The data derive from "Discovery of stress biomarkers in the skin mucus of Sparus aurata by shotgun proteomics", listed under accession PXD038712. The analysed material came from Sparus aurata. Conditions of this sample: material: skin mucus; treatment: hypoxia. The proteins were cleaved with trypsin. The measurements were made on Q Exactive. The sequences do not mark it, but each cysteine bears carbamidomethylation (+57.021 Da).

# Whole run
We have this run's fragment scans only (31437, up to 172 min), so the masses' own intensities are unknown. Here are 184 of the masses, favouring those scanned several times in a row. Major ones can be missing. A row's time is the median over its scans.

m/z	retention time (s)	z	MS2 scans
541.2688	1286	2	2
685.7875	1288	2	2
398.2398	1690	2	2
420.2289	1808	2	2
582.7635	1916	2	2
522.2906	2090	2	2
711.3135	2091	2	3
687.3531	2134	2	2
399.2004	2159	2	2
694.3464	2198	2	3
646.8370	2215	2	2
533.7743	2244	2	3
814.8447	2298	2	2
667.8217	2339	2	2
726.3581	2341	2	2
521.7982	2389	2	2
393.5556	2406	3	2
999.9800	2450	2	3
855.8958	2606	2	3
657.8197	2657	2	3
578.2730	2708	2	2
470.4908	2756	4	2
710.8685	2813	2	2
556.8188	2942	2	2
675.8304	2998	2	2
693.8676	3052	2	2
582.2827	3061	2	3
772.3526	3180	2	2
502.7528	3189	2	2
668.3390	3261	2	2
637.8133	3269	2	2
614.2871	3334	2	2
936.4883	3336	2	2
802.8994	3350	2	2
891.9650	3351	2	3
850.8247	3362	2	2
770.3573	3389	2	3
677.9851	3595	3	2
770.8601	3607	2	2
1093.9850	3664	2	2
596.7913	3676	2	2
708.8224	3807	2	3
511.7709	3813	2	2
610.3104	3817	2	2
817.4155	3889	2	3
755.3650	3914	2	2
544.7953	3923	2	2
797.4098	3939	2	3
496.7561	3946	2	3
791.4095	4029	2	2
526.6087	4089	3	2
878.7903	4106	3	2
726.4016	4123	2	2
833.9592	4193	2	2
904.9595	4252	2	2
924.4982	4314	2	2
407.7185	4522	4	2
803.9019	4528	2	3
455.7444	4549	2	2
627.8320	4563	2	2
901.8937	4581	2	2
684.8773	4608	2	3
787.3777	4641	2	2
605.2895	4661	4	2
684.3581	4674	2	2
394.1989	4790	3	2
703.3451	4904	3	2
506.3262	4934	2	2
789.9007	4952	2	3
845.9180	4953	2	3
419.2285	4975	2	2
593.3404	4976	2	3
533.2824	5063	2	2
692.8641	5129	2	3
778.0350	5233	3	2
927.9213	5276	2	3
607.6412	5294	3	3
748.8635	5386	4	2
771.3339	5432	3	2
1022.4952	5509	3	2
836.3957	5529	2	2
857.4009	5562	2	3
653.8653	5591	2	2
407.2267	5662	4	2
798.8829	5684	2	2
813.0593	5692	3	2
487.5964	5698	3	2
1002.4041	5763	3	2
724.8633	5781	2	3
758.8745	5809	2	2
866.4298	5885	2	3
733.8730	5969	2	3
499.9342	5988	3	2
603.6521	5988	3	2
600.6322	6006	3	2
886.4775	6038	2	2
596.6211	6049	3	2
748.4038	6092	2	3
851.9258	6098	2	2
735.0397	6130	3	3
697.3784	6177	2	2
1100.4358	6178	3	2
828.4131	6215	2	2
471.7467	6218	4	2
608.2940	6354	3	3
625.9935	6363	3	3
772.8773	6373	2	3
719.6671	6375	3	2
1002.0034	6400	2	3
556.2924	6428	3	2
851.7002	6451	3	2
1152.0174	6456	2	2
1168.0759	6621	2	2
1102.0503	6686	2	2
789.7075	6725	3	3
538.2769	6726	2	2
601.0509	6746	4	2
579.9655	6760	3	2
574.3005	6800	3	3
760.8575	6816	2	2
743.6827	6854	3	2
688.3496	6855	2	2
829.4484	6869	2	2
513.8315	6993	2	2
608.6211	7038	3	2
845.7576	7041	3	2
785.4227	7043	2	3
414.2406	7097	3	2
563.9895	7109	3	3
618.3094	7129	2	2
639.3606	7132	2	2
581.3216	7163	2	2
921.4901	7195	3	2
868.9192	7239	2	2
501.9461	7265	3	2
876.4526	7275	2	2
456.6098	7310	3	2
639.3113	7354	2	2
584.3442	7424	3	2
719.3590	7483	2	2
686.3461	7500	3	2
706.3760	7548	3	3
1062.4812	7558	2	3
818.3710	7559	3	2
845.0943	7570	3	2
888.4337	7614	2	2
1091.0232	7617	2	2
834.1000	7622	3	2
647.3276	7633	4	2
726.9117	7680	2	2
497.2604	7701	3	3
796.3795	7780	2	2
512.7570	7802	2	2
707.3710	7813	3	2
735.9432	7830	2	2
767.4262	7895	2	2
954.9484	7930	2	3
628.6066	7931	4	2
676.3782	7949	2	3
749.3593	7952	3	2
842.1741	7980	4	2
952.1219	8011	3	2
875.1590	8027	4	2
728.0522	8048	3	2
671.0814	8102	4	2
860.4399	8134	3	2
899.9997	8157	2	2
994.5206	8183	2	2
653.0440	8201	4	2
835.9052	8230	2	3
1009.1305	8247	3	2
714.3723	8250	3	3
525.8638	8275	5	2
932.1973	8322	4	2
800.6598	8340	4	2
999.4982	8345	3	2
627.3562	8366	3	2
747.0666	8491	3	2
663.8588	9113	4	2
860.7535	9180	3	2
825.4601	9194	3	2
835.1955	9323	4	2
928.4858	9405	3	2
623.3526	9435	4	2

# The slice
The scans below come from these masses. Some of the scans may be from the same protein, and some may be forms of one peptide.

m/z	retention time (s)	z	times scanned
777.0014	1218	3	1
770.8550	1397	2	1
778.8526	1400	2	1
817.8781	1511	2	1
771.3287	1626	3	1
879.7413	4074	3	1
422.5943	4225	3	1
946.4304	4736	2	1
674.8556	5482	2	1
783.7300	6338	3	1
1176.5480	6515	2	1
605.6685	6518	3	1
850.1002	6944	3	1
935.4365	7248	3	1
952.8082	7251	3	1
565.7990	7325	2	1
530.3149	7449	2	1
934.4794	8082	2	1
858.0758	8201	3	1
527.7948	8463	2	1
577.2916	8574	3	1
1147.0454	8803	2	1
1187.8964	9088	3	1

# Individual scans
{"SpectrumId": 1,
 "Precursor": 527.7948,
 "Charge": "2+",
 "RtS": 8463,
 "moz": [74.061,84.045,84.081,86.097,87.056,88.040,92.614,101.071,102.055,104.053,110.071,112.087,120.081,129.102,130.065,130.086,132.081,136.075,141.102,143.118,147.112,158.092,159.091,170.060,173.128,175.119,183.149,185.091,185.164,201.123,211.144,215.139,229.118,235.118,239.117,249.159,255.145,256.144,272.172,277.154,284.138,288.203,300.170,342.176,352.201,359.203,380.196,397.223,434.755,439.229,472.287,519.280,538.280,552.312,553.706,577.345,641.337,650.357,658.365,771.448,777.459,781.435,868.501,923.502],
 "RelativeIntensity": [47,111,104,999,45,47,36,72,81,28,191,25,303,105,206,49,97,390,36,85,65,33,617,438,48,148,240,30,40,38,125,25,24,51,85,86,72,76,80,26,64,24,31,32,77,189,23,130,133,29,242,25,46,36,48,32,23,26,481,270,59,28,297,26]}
Candidate peptides:
1. WPLWLSPR | strong, 90%
2. WPLWISPR | very weak, 10%
Protein: threonine--tRNA ligase (TARS1, A0A671XGP8)
Ion assignments for the leading candidate: 86.097 [Imm-L/I]; 112.087 [Imm-R-NH3]; 158.092 [y1-NH3]; 159.091 [Imm-W]; 173.128 [internal-LS-CO]; 175.119 [y1]; 183.149 [internal-PL-CO]; 185.091 [internal-SP]; 201.123 [internal-LS]; 211.144 [internal-PL]; 255.145 [y2-NH3]; 256.144 [a2]; 272.172 [y2]; 284.138 [b2]; 300.170 [internal-LW]; 342.176 [y3-NH3]; 359.203 [y3]; 397.223 [b3]; 434.755 [y7++]; 472.287 [y4]; 519.280 [p-NH3++]; 641.337 [y5-NH3]; 658.365 [y5]; 771.448 [y6]; 868.501 [y7]

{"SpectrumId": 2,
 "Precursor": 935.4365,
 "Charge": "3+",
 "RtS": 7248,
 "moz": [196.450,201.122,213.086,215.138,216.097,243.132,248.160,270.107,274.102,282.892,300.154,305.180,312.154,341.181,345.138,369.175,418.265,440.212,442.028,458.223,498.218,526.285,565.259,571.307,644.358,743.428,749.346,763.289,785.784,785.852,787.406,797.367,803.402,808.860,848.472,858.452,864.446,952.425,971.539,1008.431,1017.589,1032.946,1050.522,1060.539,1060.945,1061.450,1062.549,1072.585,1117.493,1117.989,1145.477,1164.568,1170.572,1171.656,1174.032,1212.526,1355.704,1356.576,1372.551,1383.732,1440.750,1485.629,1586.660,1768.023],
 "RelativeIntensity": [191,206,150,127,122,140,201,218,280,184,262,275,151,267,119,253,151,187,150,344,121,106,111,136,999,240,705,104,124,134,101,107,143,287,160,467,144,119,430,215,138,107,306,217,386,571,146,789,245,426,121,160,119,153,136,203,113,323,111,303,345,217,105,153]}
Candidate peptides:
1. LASGEILGCFGLTEPNHGSDPSGMETK | strong, 90%
Protein: Glutaryl-CoA dehydrogenase, mitochondrial (GCDH, A0A671XQ71)
Ion assignments: 216.097 [internal-ASG]; 248.160 [y2]; 274.102 [internal-SGE]; 300.154 [internal-GEI]; 345.138 [internal-ASGE]; 440.212 [b5-H2O]; 458.223 [b5]; 565.259 [y5]; 571.307 [b6]; 749.346 [y7]; 952.425 [y18++]; 1008.431 [y10]; 1060.945 [y20++]; 1061.450 [y20++ isotope]; 1117.493 [y21++]; 1117.989 [y21++ isotope]; 1145.477 [y11]; 1174.032 [y22++]; 1356.576 [y13]; 1485.629 [y14]; 1586.660 [y15]

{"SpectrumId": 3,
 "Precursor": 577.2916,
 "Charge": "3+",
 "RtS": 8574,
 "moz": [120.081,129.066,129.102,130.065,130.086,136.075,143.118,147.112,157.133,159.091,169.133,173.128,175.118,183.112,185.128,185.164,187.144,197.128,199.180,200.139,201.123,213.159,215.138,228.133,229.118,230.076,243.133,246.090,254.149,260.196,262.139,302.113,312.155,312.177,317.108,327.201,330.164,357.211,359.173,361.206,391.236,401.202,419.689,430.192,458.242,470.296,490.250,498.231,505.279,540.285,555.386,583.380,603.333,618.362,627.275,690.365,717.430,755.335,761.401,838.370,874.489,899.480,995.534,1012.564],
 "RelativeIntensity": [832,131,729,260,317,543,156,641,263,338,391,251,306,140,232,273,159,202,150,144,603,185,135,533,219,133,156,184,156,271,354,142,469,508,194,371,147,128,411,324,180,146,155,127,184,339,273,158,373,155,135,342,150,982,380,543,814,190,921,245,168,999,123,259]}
Candidate peptides:
1. PVDWEQTLASLEVDK | very strong, 99%
Protein: Deoxyribodipyrimidine photo-lyase (cpdp, A0A671ULS9)
Ion assignments: 129.102 [y1-H2O]; 130.086 [y1-NH3]; 147.112 [y1]; 159.091 [Imm-W]; 169.133 [a2]; 197.128 [b2]; 262.139 [y2]; 312.155 [b3]; 330.164 [internal-SLE]; 361.206 [y3]; 401.202 [internal-ASLE]; 490.250 [y4]; 498.231 [b4]; 603.333 [y5]; 627.275 [b5]; 690.365 [y6]; 755.335 [b6]; 761.401 [y7]; 838.370 [b7-H2O]; 874.489 [y8]

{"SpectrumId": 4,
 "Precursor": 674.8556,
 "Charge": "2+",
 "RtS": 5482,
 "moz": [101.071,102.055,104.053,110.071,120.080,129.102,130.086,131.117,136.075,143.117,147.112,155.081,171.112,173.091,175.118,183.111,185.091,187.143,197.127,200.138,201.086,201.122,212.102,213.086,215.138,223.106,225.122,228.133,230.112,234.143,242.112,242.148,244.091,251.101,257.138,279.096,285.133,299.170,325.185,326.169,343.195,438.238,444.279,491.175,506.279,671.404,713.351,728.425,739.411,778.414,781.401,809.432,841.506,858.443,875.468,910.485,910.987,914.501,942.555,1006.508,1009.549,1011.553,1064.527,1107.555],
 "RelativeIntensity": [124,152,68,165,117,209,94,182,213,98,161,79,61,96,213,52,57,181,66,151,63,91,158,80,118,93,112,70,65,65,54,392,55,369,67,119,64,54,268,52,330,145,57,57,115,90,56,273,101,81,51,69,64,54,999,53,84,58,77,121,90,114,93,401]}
Candidate peptides:
1. IQTMPGFANTLR | strong, 90%
Protein: Solute carrier family 25 member 3 (SLC25A3, A0A671V716)
Ion assignments: 101.071 [Imm-Q]; 104.053 [Imm-M]; 120.080 [Imm-F]; 175.118 [y1]; 225.122 [b2-NH3]; 242.148 [b2]; 325.185 [b3-H2O]; 326.169 [b3-NH3]; 343.195 [b3]; 438.238 [y8++]; 778.414 [y7]; 858.443 [y8-NH3]; 875.468 [y8]; 1006.508 [y9]; 1107.555 [y10]
Apparently also in the isolation window: DYETLGPLQVSK (2+), giving 147.112 [y1]; 234.143 [y2]; 279.096 [b2]; 671.404 [y6]; 728.425 [y7]; 841.506 [y8]; 942.555 [y9]

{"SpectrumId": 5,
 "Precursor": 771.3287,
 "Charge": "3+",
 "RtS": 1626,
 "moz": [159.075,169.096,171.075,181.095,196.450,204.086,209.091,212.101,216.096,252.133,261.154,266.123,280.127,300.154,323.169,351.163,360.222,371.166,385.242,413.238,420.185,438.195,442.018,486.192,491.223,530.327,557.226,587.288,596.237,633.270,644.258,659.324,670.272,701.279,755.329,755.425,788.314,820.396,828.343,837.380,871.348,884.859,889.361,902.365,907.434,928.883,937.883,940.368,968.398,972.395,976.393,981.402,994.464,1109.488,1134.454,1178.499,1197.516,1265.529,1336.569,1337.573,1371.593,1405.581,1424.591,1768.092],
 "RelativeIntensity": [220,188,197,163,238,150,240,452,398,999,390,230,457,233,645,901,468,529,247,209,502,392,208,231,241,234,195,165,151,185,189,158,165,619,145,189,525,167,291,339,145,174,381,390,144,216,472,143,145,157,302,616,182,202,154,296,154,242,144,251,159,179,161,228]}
Candidate peptides:
1. [-17.0265]-QPAASAGDRPEDSASTSGSADHQS | very strong, 99%
Protein: Protein farnesyltransferase subunit beta (FNTB, A0A671WKV3)
Ion assignments: 159.075 [internal-AS]; 169.096 [internal-PA]; 181.095 [a2]; 209.091 [b2]; 216.096 [y2-H2O]; 252.133 [a3]; 266.123 [internal-HQ]; 280.127 [b3]; 323.169 [a4]; 351.163 [b4]; 371.166 [y3]; 420.185 [b5-H2O]; 438.195 [b5]; 486.192 [y4]; 491.223 [b6-H2O]; 557.226 [y5]; 633.270 [b13++]; 644.258 [y6]; 701.279 [y7]; 788.314 [y8]; 837.380 [b9]; 871.348 [y9-H2O]; 889.361 [y9]; 902.365 [y18++]; 928.883 [y19-H2O++]; 937.883 [y19++]; 972.395 [y20-H2O++]; 976.393 [y10]; 981.402 [y20++]; 1134.454 [y12]; 1178.499 [b12]; 1265.529 [b13]; 1336.569 [b14]; 1405.581 [b15-H2O]

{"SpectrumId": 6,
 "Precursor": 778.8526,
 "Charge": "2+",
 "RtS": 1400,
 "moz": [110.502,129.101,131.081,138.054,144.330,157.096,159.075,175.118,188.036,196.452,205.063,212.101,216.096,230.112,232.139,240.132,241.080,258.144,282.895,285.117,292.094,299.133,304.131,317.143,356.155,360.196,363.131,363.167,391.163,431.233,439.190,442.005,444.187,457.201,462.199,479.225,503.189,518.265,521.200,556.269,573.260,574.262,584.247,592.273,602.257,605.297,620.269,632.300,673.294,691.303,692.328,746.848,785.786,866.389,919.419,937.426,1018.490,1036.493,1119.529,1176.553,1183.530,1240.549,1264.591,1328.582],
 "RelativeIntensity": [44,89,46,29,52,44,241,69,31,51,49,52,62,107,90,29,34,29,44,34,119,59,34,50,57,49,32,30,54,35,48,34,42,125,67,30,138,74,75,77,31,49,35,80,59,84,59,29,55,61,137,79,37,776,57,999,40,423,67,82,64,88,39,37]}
Candidate peptides:
1. TGASGM[+15.9949]VASSSSSAQGR | very strong, 99%
Protein: Ubiquitin like 4A (UBL4A, A0A671V7F3)
Ion assignments: 131.081 [a2]; 159.075 [b2]; 175.118 [y1]; 205.063 [internal-GM[+15.9949]]; 212.101 [b3-H2O]; 216.096 [internal-GAS]; 230.112 [b3]; 232.139 [y2]; 240.132 [internal-VAS-H2O]; 258.144 [internal-VAS]; 292.094 [internal-SGM[+15.9949]]; 299.133 [b4-H2O]; 304.131 [internal-GM[+15.9949]V]; 317.143 [b4]; 356.155 [b5-H2O]; 360.196 [y3]; 363.131 [internal-ASGM[+15.9949]]; 391.163 [internal-SGM[+15.9949]V]; 431.233 [y4]; 457.201 [b6-CH4SO]; 503.189 [b6-H2O]; 518.265 [y5]; 521.200 [b6]; 556.269 [b7-CH4SO]; 592.273 [y12++]; 602.257 [b7-H2O]; 605.297 [y6]; 620.269 [b7]; 673.294 [b8-H2O]; 691.303 [b8]; 692.328 [y7]; 746.848 [p-CH4SO++]; 866.389 [y9]; 919.419 [y10-H2O]; 937.426 [y10]; 1018.490 [y11-H2O]; 1036.493 [y11]; 1119.529 [y12-CH4SO]; 1176.553 [y13-CH4SO]; 1183.530 [y12]; 1240.549 [y13]

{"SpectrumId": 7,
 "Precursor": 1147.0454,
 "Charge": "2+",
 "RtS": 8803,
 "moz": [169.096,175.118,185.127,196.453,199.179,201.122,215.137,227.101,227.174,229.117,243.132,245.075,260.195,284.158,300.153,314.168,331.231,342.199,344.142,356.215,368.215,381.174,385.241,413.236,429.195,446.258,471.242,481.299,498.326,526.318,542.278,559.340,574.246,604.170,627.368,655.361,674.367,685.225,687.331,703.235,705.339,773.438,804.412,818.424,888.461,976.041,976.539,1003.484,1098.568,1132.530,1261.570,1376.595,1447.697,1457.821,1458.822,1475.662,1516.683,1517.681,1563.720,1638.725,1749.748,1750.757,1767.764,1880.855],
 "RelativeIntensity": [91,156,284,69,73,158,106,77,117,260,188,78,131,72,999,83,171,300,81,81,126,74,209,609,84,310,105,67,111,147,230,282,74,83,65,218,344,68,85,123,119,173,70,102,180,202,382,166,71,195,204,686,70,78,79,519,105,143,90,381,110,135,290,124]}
Candidate peptides:
1. ALDLLEYVDEEDDVDIDALK | strong, 90%
Protein: Nuclear pore complex protein Nup133 (NUP133, A0A671TRN4)
Ion assignments: 185.127 [b2]; 199.179 [internal-LL-CO]; 201.122 [internal-LD-CO]; 215.137 [internal-LE-CO]; 227.174 [internal-LL]; 229.117 [internal-LD]; 243.132 [internal-LE]; 245.075 [internal-DE]; 260.195 [y2]; 300.153 [b3]; 331.231 [y3]; 342.199 [internal-LDL]; 344.142 [internal-VDE]; 356.215 [internal-LLE]; 385.241 [a4]; 413.236 [b4]; 446.258 [y4]; 471.242 [internal-DLLE]; 498.326 [a5]; 526.318 [b5]; 559.340 [y5]; 627.368 [a6]; 655.361 [b6]; 674.367 [y6]; 773.438 [y7]; 818.424 [b7]; 888.461 [y8]; 1003.484 [y9]; 1132.530 [y10]; 1261.570 [y11]; 1376.595 [y12]; 1475.662 [y13]; 1638.725 [y14]; 1749.748 [y15-H2O]; 1750.757 [y15-H2O isotope]; 1767.764 [y15]; 1880.855 [y16]

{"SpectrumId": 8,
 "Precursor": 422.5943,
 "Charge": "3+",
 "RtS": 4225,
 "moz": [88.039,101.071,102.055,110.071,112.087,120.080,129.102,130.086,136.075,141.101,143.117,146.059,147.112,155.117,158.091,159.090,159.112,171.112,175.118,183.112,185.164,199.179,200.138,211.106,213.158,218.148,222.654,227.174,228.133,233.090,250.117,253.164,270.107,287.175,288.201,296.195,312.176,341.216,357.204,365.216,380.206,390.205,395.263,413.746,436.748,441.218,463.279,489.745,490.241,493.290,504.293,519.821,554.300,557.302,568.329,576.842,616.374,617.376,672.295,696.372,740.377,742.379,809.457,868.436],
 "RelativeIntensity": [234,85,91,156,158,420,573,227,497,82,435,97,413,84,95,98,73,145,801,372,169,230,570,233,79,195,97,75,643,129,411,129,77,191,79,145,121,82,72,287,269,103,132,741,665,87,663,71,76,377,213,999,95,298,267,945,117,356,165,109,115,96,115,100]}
Candidate peptides:
1. LNLVIRPVGER | very strong, 99%
Protein: Ubiquitin like 4A (UBL4A, A0A671V7F3)
Ion assignments: 102.055 [Imm-E]; 112.087 [Imm-R-NH3]; 158.091 [y1-NH3]; 175.118 [y1]; 185.164 [internal-LV-CO]; 200.138 [a2]; 211.106 [b2-NH3]; 213.158 [internal-LV]; 228.133 [b2]; 341.216 [b3]; 357.204 [y6++]; 413.746 [y7++]; 463.279 [y8++]; 519.821 [y9++]; 557.302 [y5]; 568.329 [y10-NH3++]; 576.842 [y10++]; 696.372 [y6-NH3]; 809.457 [y7-NH3]

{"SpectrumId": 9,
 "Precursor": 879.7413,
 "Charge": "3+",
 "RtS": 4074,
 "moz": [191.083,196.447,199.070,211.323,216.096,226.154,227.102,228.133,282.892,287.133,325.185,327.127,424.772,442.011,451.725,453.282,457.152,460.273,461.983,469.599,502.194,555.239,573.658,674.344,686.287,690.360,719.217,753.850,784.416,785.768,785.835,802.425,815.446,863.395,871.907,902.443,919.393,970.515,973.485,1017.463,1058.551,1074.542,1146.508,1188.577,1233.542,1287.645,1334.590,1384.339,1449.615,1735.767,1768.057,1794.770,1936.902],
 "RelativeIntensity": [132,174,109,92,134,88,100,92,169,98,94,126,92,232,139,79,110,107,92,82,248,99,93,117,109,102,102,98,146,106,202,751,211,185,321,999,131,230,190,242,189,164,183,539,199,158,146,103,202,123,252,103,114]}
Candidate peptides:
1. KPSSSTTLPASMDTSEDPDTEEALK | strong, 90%
Protein: Striatin (STRN, A0A671UC45)
Ion assignments: 226.154 [b2]; 451.725 [y8++]; 457.152 [internal-EDPD]; 460.273 [y4]; 502.194 [internal-PASMD]; 690.360 [y6]; 784.416 [b8-H2O]; 802.425 [b8]; 902.443 [y8]; 970.515 [b10]; 1017.463 [y9]; 1146.508 [y10]; 1188.577 [b12]; 1233.542 [y11]; 1334.590 [y12]; 1449.615 [y13]; 1735.767 [b17]

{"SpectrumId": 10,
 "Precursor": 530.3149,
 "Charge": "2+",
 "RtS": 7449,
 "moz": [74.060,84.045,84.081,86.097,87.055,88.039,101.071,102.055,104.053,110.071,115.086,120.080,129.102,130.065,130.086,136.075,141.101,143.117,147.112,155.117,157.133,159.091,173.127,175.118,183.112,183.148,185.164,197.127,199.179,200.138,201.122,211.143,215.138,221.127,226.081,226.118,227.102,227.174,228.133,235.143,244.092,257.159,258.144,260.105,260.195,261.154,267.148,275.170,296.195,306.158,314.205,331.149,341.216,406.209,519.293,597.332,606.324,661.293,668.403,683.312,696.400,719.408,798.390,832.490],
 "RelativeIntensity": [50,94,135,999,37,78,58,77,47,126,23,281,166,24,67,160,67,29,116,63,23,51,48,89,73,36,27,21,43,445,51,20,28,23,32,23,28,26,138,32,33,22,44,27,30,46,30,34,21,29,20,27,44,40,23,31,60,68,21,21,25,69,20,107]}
Candidate peptides:
1. NILLSLMQK | strong, 90%
2. VQLPTNFLK | very weak, 5%
Ion assignments for the leading candidate: 84.045 [Imm-Q-NH3]; 84.081 [Imm-K-NH3]; 86.097 [Imm-L/I]; 87.055 [a1]; 101.071 [Imm-Q]; 104.053 [Imm-M]; 129.102 [y1-H2O]; 130.086 [y1-NH3]; 147.112 [y1]; 173.127 [internal-LS-CO]; 183.112 [internal-LS-H2O]; 199.179 [internal-IL-CO]; 200.138 [a2]; 201.122 [internal-LS]; 227.174 [internal-IL]; 228.133 [b2]; 257.159 [y2-H2O]; 258.144 [y2-NH3]; 260.105 [internal-MQ]; 275.170 [y2]; 296.195 [internal-LLS-H2O]; 314.205 [internal-LLS]; 341.216 [b3]; 406.209 [y3]; 519.293 [y4]; 606.324 [y5]; 719.408 [y6]; 832.490 [y7]

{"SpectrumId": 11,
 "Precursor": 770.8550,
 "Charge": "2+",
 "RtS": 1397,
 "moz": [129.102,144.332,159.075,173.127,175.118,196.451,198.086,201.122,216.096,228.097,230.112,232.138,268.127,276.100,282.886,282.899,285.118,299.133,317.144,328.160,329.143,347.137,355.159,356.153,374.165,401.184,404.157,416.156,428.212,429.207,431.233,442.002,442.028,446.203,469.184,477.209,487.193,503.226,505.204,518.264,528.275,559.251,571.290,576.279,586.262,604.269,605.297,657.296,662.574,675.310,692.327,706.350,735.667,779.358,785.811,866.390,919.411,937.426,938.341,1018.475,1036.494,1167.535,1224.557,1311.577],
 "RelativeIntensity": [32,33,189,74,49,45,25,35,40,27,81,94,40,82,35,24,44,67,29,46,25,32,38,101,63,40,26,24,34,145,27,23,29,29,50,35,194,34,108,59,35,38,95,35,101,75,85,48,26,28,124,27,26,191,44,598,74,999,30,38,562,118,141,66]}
Compared with scan 6, the neutral mass is about 16.00 Da lighter. The peaks in common include that scan's y2, y4, y5, y6, y7, y9, y10 and y11. Shifted by that mass: that scan's b6 to 505.204, b7 to 604.269, b8 to 675.310, y12 to 1167.535, y13 to 1224.557.
Candidate peptides:
1. TGASGMVASSSSSAQGR | very strong, 99%
Protein: Ubiquitin like 4A (UBL4A, A0A671V7F3)
Ion assignments: 159.075 [b2]; 175.118 [y1]; 198.086 [internal-GAS-H2O]; 216.096 [internal-GAS]; 230.112 [b3]; 232.138 [y2]; 276.100 [internal-SGM]; 299.133 [b4-H2O]; 317.144 [b4]; 347.137 [internal-ASGM]; 356.153 [b5-H2O]; 374.165 [b5]; 431.233 [y4]; 477.209 [a6]; 487.193 [b6-H2O]; 505.204 [b6]; 518.264 [y5]; 576.279 [a7]; 586.262 [b7-H2O]; 604.269 [b7]; 605.297 [y6]; 657.296 [b8-H2O]; 675.310 [b8]; 692.327 [y7]; 779.358 [y8]; 866.390 [y9]; 919.411 [y10-H2O]; 937.426 [y10]; 1018.475 [y11-H2O]; 1036.494 [y11]; 1167.535 [y12]; 1224.557 [y13]; 1311.577 [y14]

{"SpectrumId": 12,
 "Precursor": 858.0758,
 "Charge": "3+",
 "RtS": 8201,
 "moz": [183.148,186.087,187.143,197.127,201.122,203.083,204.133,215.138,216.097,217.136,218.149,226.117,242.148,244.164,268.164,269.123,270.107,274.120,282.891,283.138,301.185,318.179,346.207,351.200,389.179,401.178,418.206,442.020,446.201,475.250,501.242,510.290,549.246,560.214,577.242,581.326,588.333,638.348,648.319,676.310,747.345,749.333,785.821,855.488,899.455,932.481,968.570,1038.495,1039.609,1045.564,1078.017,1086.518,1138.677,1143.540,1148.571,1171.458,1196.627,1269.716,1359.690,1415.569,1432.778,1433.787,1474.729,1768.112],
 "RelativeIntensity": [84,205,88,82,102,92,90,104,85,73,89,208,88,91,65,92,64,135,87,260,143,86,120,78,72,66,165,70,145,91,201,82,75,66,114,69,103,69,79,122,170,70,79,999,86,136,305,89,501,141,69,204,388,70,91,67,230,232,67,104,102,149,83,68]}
Candidate peptides:
1. NATNPTAEYHNYPSINFSSLFGK | strong, 90%
Protein: poly(ADP-ribose) glycohydrolase (pargl, A0A671YJW5)
Ion assignments: 186.087 [b2]; 204.133 [y2]; 269.123 [b3-H2O]; 270.107 [b3-NH3]; 351.200 [y3]; 401.178 [b4]; 638.348 [y6]; 899.455 [y8]; 1086.518 [y19++]; 1143.540 [y20++]; 1196.627 [y11]; 1359.690 [y12]

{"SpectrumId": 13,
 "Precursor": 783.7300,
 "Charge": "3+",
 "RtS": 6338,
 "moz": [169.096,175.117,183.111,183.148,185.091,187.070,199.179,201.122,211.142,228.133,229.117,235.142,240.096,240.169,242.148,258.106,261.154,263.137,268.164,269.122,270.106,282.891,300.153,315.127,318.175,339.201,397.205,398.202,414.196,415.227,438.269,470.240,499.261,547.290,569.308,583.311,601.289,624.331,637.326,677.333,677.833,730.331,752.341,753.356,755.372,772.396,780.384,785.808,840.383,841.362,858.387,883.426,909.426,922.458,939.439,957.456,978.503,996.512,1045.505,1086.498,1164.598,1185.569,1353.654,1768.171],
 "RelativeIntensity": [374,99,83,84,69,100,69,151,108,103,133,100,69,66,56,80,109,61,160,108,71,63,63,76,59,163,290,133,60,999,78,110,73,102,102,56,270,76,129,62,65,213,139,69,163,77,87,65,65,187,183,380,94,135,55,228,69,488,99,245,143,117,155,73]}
Candidate peptides:
1. MPIQVGEQLPAVEVQEGEPGNK | very strong, 99%
Protein: Peroxiredoxin-5 (PRDX5, G0T336)
Ion assignments: 169.096 [internal-PA]; 183.148 [internal-PI-CO]; 187.070 [internal-GE]; 201.122 [internal-VE-CO]; 211.142 [internal-PI]; 228.133 [internal-QV]; 229.117 [internal-VE]; 240.096 [internal-EQ-H2O]; 242.148 [internal-IQ]; 258.106 [internal-EQ]; 261.154 [y2]; 268.164 [internal-PAV]; 269.122 [internal-PGN]; 300.153 [internal-AVE]; 315.127 [internal-GEQ]; 318.175 [y3]; 339.201 [internal-PIQ]; 397.205 [internal-PAVE]; 398.202 [y4-NH3]; 414.196 [internal-QVGE]; 415.227 [y4]; 438.269 [internal-PIQV]; 470.240 [b4]; 569.308 [b5]; 601.289 [y6]; 624.331 [internal-PIQVGE]; 677.333 [y13++]; 677.833 [y13++ isotope]; 730.331 [y7]; 755.372 [b7]; 840.383 [y8-H2O]; 841.362 [y8-NH3]; 858.387 [y8]; 883.426 [b8]; 939.439 [y9-H2O]; 957.456 [y9]; 978.503 [b9-H2O]; 996.512 [b9]; 1086.498 [y10]; 1164.598 [b11]; 1185.569 [y11]; 1353.654 [y13]

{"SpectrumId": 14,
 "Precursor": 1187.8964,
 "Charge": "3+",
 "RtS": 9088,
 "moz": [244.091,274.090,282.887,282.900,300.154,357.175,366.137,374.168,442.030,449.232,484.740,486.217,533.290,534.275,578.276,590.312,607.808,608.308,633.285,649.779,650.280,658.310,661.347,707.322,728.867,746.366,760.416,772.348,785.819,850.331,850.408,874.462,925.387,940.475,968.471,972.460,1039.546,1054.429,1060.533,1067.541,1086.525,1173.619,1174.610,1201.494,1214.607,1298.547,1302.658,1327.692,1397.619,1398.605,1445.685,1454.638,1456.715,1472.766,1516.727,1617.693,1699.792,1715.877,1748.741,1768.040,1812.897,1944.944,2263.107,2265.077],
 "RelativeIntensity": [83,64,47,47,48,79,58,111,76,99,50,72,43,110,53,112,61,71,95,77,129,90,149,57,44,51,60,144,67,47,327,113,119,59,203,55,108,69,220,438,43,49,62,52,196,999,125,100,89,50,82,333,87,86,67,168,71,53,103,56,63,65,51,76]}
Candidate peptides: no confident match

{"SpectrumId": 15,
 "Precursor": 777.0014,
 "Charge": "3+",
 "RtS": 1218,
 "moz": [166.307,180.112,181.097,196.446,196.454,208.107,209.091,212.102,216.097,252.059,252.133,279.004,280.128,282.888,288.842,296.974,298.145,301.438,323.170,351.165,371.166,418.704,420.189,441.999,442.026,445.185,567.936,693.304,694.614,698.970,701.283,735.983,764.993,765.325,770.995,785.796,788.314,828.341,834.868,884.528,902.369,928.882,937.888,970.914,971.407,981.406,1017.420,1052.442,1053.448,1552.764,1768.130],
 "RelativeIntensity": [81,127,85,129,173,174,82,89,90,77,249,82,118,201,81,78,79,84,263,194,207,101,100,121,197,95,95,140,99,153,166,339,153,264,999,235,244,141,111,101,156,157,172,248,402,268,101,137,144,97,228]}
Against scan 5, this peptide measures about 17.02 Da heavier. The peaks in common include scan 5's y3, y7, y8, y18++, y19++ and y20++.
Candidate peptides:
1. QPAASAGDRPEDSASTSGSADHQS | strong, 90%
Protein: Protein farnesyltransferase subunit beta (FNTB, A0A671WKV3)
Ion assignments: 208.107 [b2-H2O]; 209.091 [b2-NH3]; 216.097 [y2-H2O]; 280.128 [b3-NH3]; 351.165 [b4-NH3]; 371.166 [y3]; 418.704 [b9-H2O++]; 445.185 [y9++]; 701.283 [y7]; 770.995 [p-H2O+++]; 788.314 [y8]; 902.369 [y18++]; 928.882 [y19-H2O++]; 937.888 [y19++]; 970.914 [b21-H2O++]; 971.407 [b21-NH3++]; 981.406 [y20++]; 1052.442 [y22++]

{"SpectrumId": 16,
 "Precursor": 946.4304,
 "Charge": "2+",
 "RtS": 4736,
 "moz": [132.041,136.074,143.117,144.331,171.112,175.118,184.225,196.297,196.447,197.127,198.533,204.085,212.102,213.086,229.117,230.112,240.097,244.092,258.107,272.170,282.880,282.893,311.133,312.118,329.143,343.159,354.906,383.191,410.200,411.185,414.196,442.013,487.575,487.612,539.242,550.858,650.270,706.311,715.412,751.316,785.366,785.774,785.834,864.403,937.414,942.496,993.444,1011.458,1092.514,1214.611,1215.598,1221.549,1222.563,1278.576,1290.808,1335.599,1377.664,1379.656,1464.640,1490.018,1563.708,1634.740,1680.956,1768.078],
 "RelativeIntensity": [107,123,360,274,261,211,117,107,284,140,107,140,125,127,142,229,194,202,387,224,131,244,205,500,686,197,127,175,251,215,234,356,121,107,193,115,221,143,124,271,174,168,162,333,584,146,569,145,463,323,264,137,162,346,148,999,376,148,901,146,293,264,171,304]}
Candidate peptides:
1. QEAVEGGEVELTCMSPR | very strong, 99%
Protein: Cell adhesion molecule 4 (CADM4, A0A671WR42)
Ion assignments: 143.117 [internal-AV-CO]; 171.112 [internal-AV]; 175.118 [y1]; 229.117 [internal-VE]; 230.112 [a2]; 240.097 [b2-H2O]; 244.092 [internal-EGG]; 258.107 [b2]; 272.170 [y2]; 311.133 [b3-H2O]; 312.118 [b3-NH3]; 329.143 [b3]; 343.159 [internal-VEGG]; 410.200 [b4-H2O]; 411.185 [b4-NH3]; 539.242 [b5-H2O]; 650.270 [y5]; 751.316 [y6]; 864.403 [y7]; 937.414 [p-H2O++]; 993.444 [y8]; 1092.514 [y9]; 1221.549 [y10]; 1278.576 [y11]; 1335.599 [y12]; 1464.640 [y13]; 1563.708 [y14]; 1634.740 [y15]

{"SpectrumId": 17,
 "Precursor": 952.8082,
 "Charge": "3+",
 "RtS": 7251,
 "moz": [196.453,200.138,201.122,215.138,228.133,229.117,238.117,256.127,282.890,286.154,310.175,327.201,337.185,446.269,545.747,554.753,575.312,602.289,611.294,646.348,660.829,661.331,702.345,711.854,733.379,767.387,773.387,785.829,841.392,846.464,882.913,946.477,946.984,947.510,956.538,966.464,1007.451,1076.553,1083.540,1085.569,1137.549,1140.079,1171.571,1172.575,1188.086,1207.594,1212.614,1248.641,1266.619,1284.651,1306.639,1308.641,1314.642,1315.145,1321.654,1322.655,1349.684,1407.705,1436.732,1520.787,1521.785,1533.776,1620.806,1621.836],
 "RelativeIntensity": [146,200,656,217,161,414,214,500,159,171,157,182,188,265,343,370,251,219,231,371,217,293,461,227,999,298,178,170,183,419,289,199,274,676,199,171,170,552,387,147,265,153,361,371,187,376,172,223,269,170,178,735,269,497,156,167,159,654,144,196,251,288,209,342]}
Candidate peptides:
1. VEPGTVSANDQHTIVTMETLSAESIAR | very strong, 99%
Protein: Sp1 transcription factor (SP1, A0A671Y697)
Ion assignments: 201.122 [a2]; 229.117 [b2]; 238.117 [internal-PGT-H2O]; 256.127 [internal-PGT]; 446.269 [y4]; 575.312 [y5]; 646.348 [y6]; 733.379 [y7]; 846.464 [y8]; 947.510 [y9]; 1076.553 [y10]; 1137.549 [y21++]; 1207.594 [y11]; 1308.641 [y12]; 1314.642 [y25++]; 1315.145 [y25++ isotope]; 1407.705 [y13]; 1520.787 [y14]; 1521.785 [y14 isotope]; 1621.836 [y15]

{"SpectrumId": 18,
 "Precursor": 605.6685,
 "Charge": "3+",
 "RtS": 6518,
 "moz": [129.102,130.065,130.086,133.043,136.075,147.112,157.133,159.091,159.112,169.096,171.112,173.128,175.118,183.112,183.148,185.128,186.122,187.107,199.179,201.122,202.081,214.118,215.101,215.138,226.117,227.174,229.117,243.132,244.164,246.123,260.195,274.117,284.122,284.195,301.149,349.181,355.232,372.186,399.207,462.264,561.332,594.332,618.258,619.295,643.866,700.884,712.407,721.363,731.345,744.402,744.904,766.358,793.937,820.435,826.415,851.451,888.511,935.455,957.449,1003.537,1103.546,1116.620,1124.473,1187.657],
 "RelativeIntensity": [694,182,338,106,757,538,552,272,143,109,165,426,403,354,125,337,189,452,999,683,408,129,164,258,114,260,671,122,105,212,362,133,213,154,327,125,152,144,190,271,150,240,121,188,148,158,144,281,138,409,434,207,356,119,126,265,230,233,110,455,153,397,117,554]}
Candidate peptides:
1. LDVSNVALDTERLELK | very strong, 99%
Protein: Neurobeachin (LRBA, A0A671UAJ2)
Ion assignments: 129.102 [y1-H2O]; 130.086 [y1-NH3]; 147.112 [y1]; 201.122 [a2]; 229.117 [b2]; 260.195 [y2]; 284.195 [internal-VAL]; 301.149 [internal-VSN]; 372.186 [internal-SNVA]; 594.332 [y10++]; 643.866 [y11++]; 700.884 [y12++]; 744.402 [y13++]; 744.904 [y13++ isotope]; 793.937 [y14++]; 851.451 [y15++]; 888.511 [y7]; 1003.537 [y8]; 1116.620 [y9]; 1187.657 [y10]

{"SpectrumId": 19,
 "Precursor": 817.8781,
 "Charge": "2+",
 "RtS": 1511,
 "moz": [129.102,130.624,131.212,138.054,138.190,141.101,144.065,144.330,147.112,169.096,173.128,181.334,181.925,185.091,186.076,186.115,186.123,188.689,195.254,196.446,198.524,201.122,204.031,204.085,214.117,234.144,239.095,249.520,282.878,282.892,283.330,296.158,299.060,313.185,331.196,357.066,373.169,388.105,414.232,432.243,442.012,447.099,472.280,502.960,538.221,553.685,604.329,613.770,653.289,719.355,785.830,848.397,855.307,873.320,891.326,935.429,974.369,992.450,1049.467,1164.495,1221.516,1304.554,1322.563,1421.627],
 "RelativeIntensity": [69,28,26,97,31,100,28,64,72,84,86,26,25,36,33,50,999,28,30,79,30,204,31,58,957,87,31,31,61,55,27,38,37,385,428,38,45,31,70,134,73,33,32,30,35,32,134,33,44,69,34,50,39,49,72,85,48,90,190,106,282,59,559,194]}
Candidate peptides:
1. NVVTGDGGSEDTATPSK | very strong, 99%
Protein: Tetratricopeptide repeat domain 33 (TTC33, A0A671W2B3)
Ion assignments: 129.102 [y1-H2O]; 147.112 [y1]; 173.128 [internal-VT-CO]; 185.091 [internal-PS]; 186.123 [a2]; 201.122 [internal-VT]; 214.117 [b2]; 234.144 [y2]; 296.158 [b3-NH3]; 313.185 [b3]; 331.196 [y3]; 373.169 [internal-VTGD]; 414.232 [b4]; 432.243 [y4]; 604.329 [y6]; 719.355 [y7]; 848.397 [y8]; 935.429 [y9]; 992.450 [y10]; 1049.467 [y11]; 1164.495 [y12]; 1221.516 [y13]; 1304.554 [b14]; 1322.563 [y14]; 1421.627 [y15]

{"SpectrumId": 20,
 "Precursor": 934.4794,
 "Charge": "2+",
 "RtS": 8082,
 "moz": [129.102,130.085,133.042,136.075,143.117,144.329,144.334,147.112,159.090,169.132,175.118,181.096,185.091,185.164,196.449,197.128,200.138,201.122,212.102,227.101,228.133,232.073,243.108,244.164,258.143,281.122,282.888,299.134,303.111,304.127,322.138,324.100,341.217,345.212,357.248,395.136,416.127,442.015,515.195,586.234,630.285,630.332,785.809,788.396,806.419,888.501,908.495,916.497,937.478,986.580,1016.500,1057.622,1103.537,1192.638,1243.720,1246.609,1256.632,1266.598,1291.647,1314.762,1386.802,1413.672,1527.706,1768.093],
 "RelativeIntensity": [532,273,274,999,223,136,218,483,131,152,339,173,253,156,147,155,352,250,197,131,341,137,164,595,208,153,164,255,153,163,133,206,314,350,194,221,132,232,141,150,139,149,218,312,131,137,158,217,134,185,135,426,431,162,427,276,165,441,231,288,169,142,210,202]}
Candidate peptides:
1. SAYCAASVASLTNILTPK at M+1 | strong, 90%
Protein: Protein farnesyltransferase subunit beta (FNTB, A0A671WKV3)
Ion assignments: 129.102 [y1-H2O]; 130.085 [y1-NH3]; 133.042 [Imm-C(cam)]; 136.075 [Imm-Y]; 147.112 [y1]; 244.164 [y2]; 258.143 [internal-ASV]; 303.111 [internal-CAA]; 304.127 [b3-H2O]; 322.138 [b3]; 341.217 [internal-NIL]; 345.212 [y3]; 395.136 [internal-AYC]; 986.580 [y9]; 1057.622 [y10]; 1243.720 [y12]; 1314.762 [y13]

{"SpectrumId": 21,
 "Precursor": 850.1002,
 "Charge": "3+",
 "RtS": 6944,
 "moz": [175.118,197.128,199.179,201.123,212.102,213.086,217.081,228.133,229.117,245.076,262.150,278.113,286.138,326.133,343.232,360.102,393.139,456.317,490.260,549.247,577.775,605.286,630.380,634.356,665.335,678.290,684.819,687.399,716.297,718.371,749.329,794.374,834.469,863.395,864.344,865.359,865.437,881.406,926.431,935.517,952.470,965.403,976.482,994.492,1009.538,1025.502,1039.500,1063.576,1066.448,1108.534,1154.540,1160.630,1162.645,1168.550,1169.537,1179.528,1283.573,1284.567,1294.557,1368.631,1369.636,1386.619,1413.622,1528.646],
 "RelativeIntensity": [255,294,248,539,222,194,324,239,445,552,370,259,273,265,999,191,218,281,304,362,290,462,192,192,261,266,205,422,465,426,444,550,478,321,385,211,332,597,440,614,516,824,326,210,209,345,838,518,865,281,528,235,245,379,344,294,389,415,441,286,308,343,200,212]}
Candidate peptides:
1. VQSHAAAESINYDVQTFGSSLPVK | strong, 90%
Protein: Nuclear pore complex protein Nup133 (NUP133, A0A671TRN4)
Ion assignments: 228.133 [b2]; 343.232 [y3]; 393.139 [internal-NYD]; 456.317 [y4]; 630.380 [y6]; 665.335 [b7]; 687.399 [y7]; 794.374 [b8]; 834.469 [y8]; 863.395 [b9-H2O]; 881.406 [b9]; 935.517 [y9]; 976.482 [b10-H2O]; 994.492 [b10]; 1063.576 [y10]; 1108.534 [b11]; 1162.645 [y11]; 1386.619 [b13]

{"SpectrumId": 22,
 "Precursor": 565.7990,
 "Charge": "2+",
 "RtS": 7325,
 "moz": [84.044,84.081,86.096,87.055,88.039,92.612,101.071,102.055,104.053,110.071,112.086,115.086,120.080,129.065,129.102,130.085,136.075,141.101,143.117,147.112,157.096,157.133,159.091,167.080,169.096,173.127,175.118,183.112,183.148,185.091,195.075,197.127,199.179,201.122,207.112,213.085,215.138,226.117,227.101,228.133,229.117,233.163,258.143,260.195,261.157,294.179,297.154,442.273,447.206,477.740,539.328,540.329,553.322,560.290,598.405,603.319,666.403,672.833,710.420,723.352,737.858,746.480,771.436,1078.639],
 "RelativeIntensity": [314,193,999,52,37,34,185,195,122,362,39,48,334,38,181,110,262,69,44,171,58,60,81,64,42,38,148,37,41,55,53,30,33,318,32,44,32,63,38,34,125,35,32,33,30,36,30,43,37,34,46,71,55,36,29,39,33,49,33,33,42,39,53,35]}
Candidate peptides: no confident match

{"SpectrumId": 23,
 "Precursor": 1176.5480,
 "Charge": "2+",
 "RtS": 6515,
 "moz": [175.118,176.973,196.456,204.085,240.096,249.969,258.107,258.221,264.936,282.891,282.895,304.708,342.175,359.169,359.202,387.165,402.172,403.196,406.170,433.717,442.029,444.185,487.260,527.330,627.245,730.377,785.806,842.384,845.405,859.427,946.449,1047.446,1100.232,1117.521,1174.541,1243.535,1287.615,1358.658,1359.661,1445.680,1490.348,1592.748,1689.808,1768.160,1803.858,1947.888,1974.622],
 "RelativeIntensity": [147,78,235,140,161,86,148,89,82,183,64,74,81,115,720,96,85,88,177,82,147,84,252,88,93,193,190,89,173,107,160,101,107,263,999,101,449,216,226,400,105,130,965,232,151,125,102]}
Candidate peptides:
1. EQFGSNPFSALGGNSESGVQPSR | very strong, 99%
Protein: Ubiquilin-4 (UBQLN4, A0A671V679)
Ion assignments: 175.118 [y1]; 240.096 [b2-H2O]; 258.107 [b2]; 342.175 [y3-NH3]; 359.169 [internal-NPF]; 359.202 [y3]; 387.165 [b3-H2O]; 403.196 [internal-PFSA]; 406.170 [internal-FGSN]; 444.185 [b4-H2O]; 487.260 [y4]; 730.377 [y7]; 842.384 [y8-NH3]; 845.405 [y17++]; 859.427 [y8]; 946.449 [y9]; 1047.446 [b10-H2O]; 1117.521 [y11]; 1174.541 [y12]; 1287.615 [y13]; 1358.658 [y14]; 1359.661 [y14 isotope]; 1445.680 [y15]; 1592.748 [y16]; 1689.808 [y17]; 1803.858 [y18]; 1947.888 [y20]

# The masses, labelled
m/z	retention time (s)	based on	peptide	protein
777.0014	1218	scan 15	QPAASAGDRPEDSASTSGSADHQS	FNTB
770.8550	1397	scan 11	TGASGMVASSSSSAQGR	UBL4A
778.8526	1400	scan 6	TGASGM[+15.9949]VASSSSSAQGR	UBL4A
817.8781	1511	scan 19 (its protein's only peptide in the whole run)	NVVTGDGGSEDTATPSK	TTC33 (rests on one peptide)
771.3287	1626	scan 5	[-17.0265]-QPAASAGDRPEDSASTSGSADHQS	FNTB
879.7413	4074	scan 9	KPSSSTTLPASMDTSEDPDTEEALK	STRN
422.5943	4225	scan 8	LNLVIRPVGER	UBL4A
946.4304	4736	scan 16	QEAVEGGEVELTCMSPR	CADM4
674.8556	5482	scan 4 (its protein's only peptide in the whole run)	IQTMPGFANTLR	SLC25A3 (rests on one peptide)
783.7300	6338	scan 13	MPIQVGEQLPAVEVQEGEPGNK	PRDX5
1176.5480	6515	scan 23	EQFGSNPFSALGGNSESGVQPSR	UBQLN4
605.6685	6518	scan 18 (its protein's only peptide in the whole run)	LDVSNVALDTERLELK	LRBA (rests on one peptide)
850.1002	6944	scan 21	VQSHAAAESINYDVQTFGSSLPVK	NUP133
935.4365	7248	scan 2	LASGEILGCFGLTEPNHGSDPSGMETK	GCDH
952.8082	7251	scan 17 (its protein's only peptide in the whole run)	VEPGTVSANDQHTIVTMETLSAESIAR	SP1 (rests on one peptide)
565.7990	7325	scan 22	unknown	-
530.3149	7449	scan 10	NILLSLMQK	-
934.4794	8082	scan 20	SAYCAASVASLTNILTPK at M+1	FNTB
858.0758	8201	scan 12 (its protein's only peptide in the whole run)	NATNPTAEYHNYPSINFSSLFGK	pargl (rests on one peptide)
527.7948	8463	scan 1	WPLWLSPR	TARS1
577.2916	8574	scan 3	PVDWEQTLASLEVDK	cpdp
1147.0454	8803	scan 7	ALDLLEYVDEEDDVDIDALK	NUP133
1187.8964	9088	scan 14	unknown	-

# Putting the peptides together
- Scans 5, 15 and 20: 2 peptides of Protein farnesyltransferase subunit beta (FNTB, A0A671WKV3). These scans cover residues 188-205 and 411-434 of its 434 residues.
- Scans 6, 8 and 11: 2 peptides of Ubiquitin like 4A (UBL4A, A0A671V7F3). These scans cover residues 67-94 of its 156 residues.
- Scans 7 and 21: 2 peptides of Nuclear pore complex protein Nup133 (NUP133, A0A671TRN4). These scans cover residues 49-72 and 1033-1052 of its 1138 residues.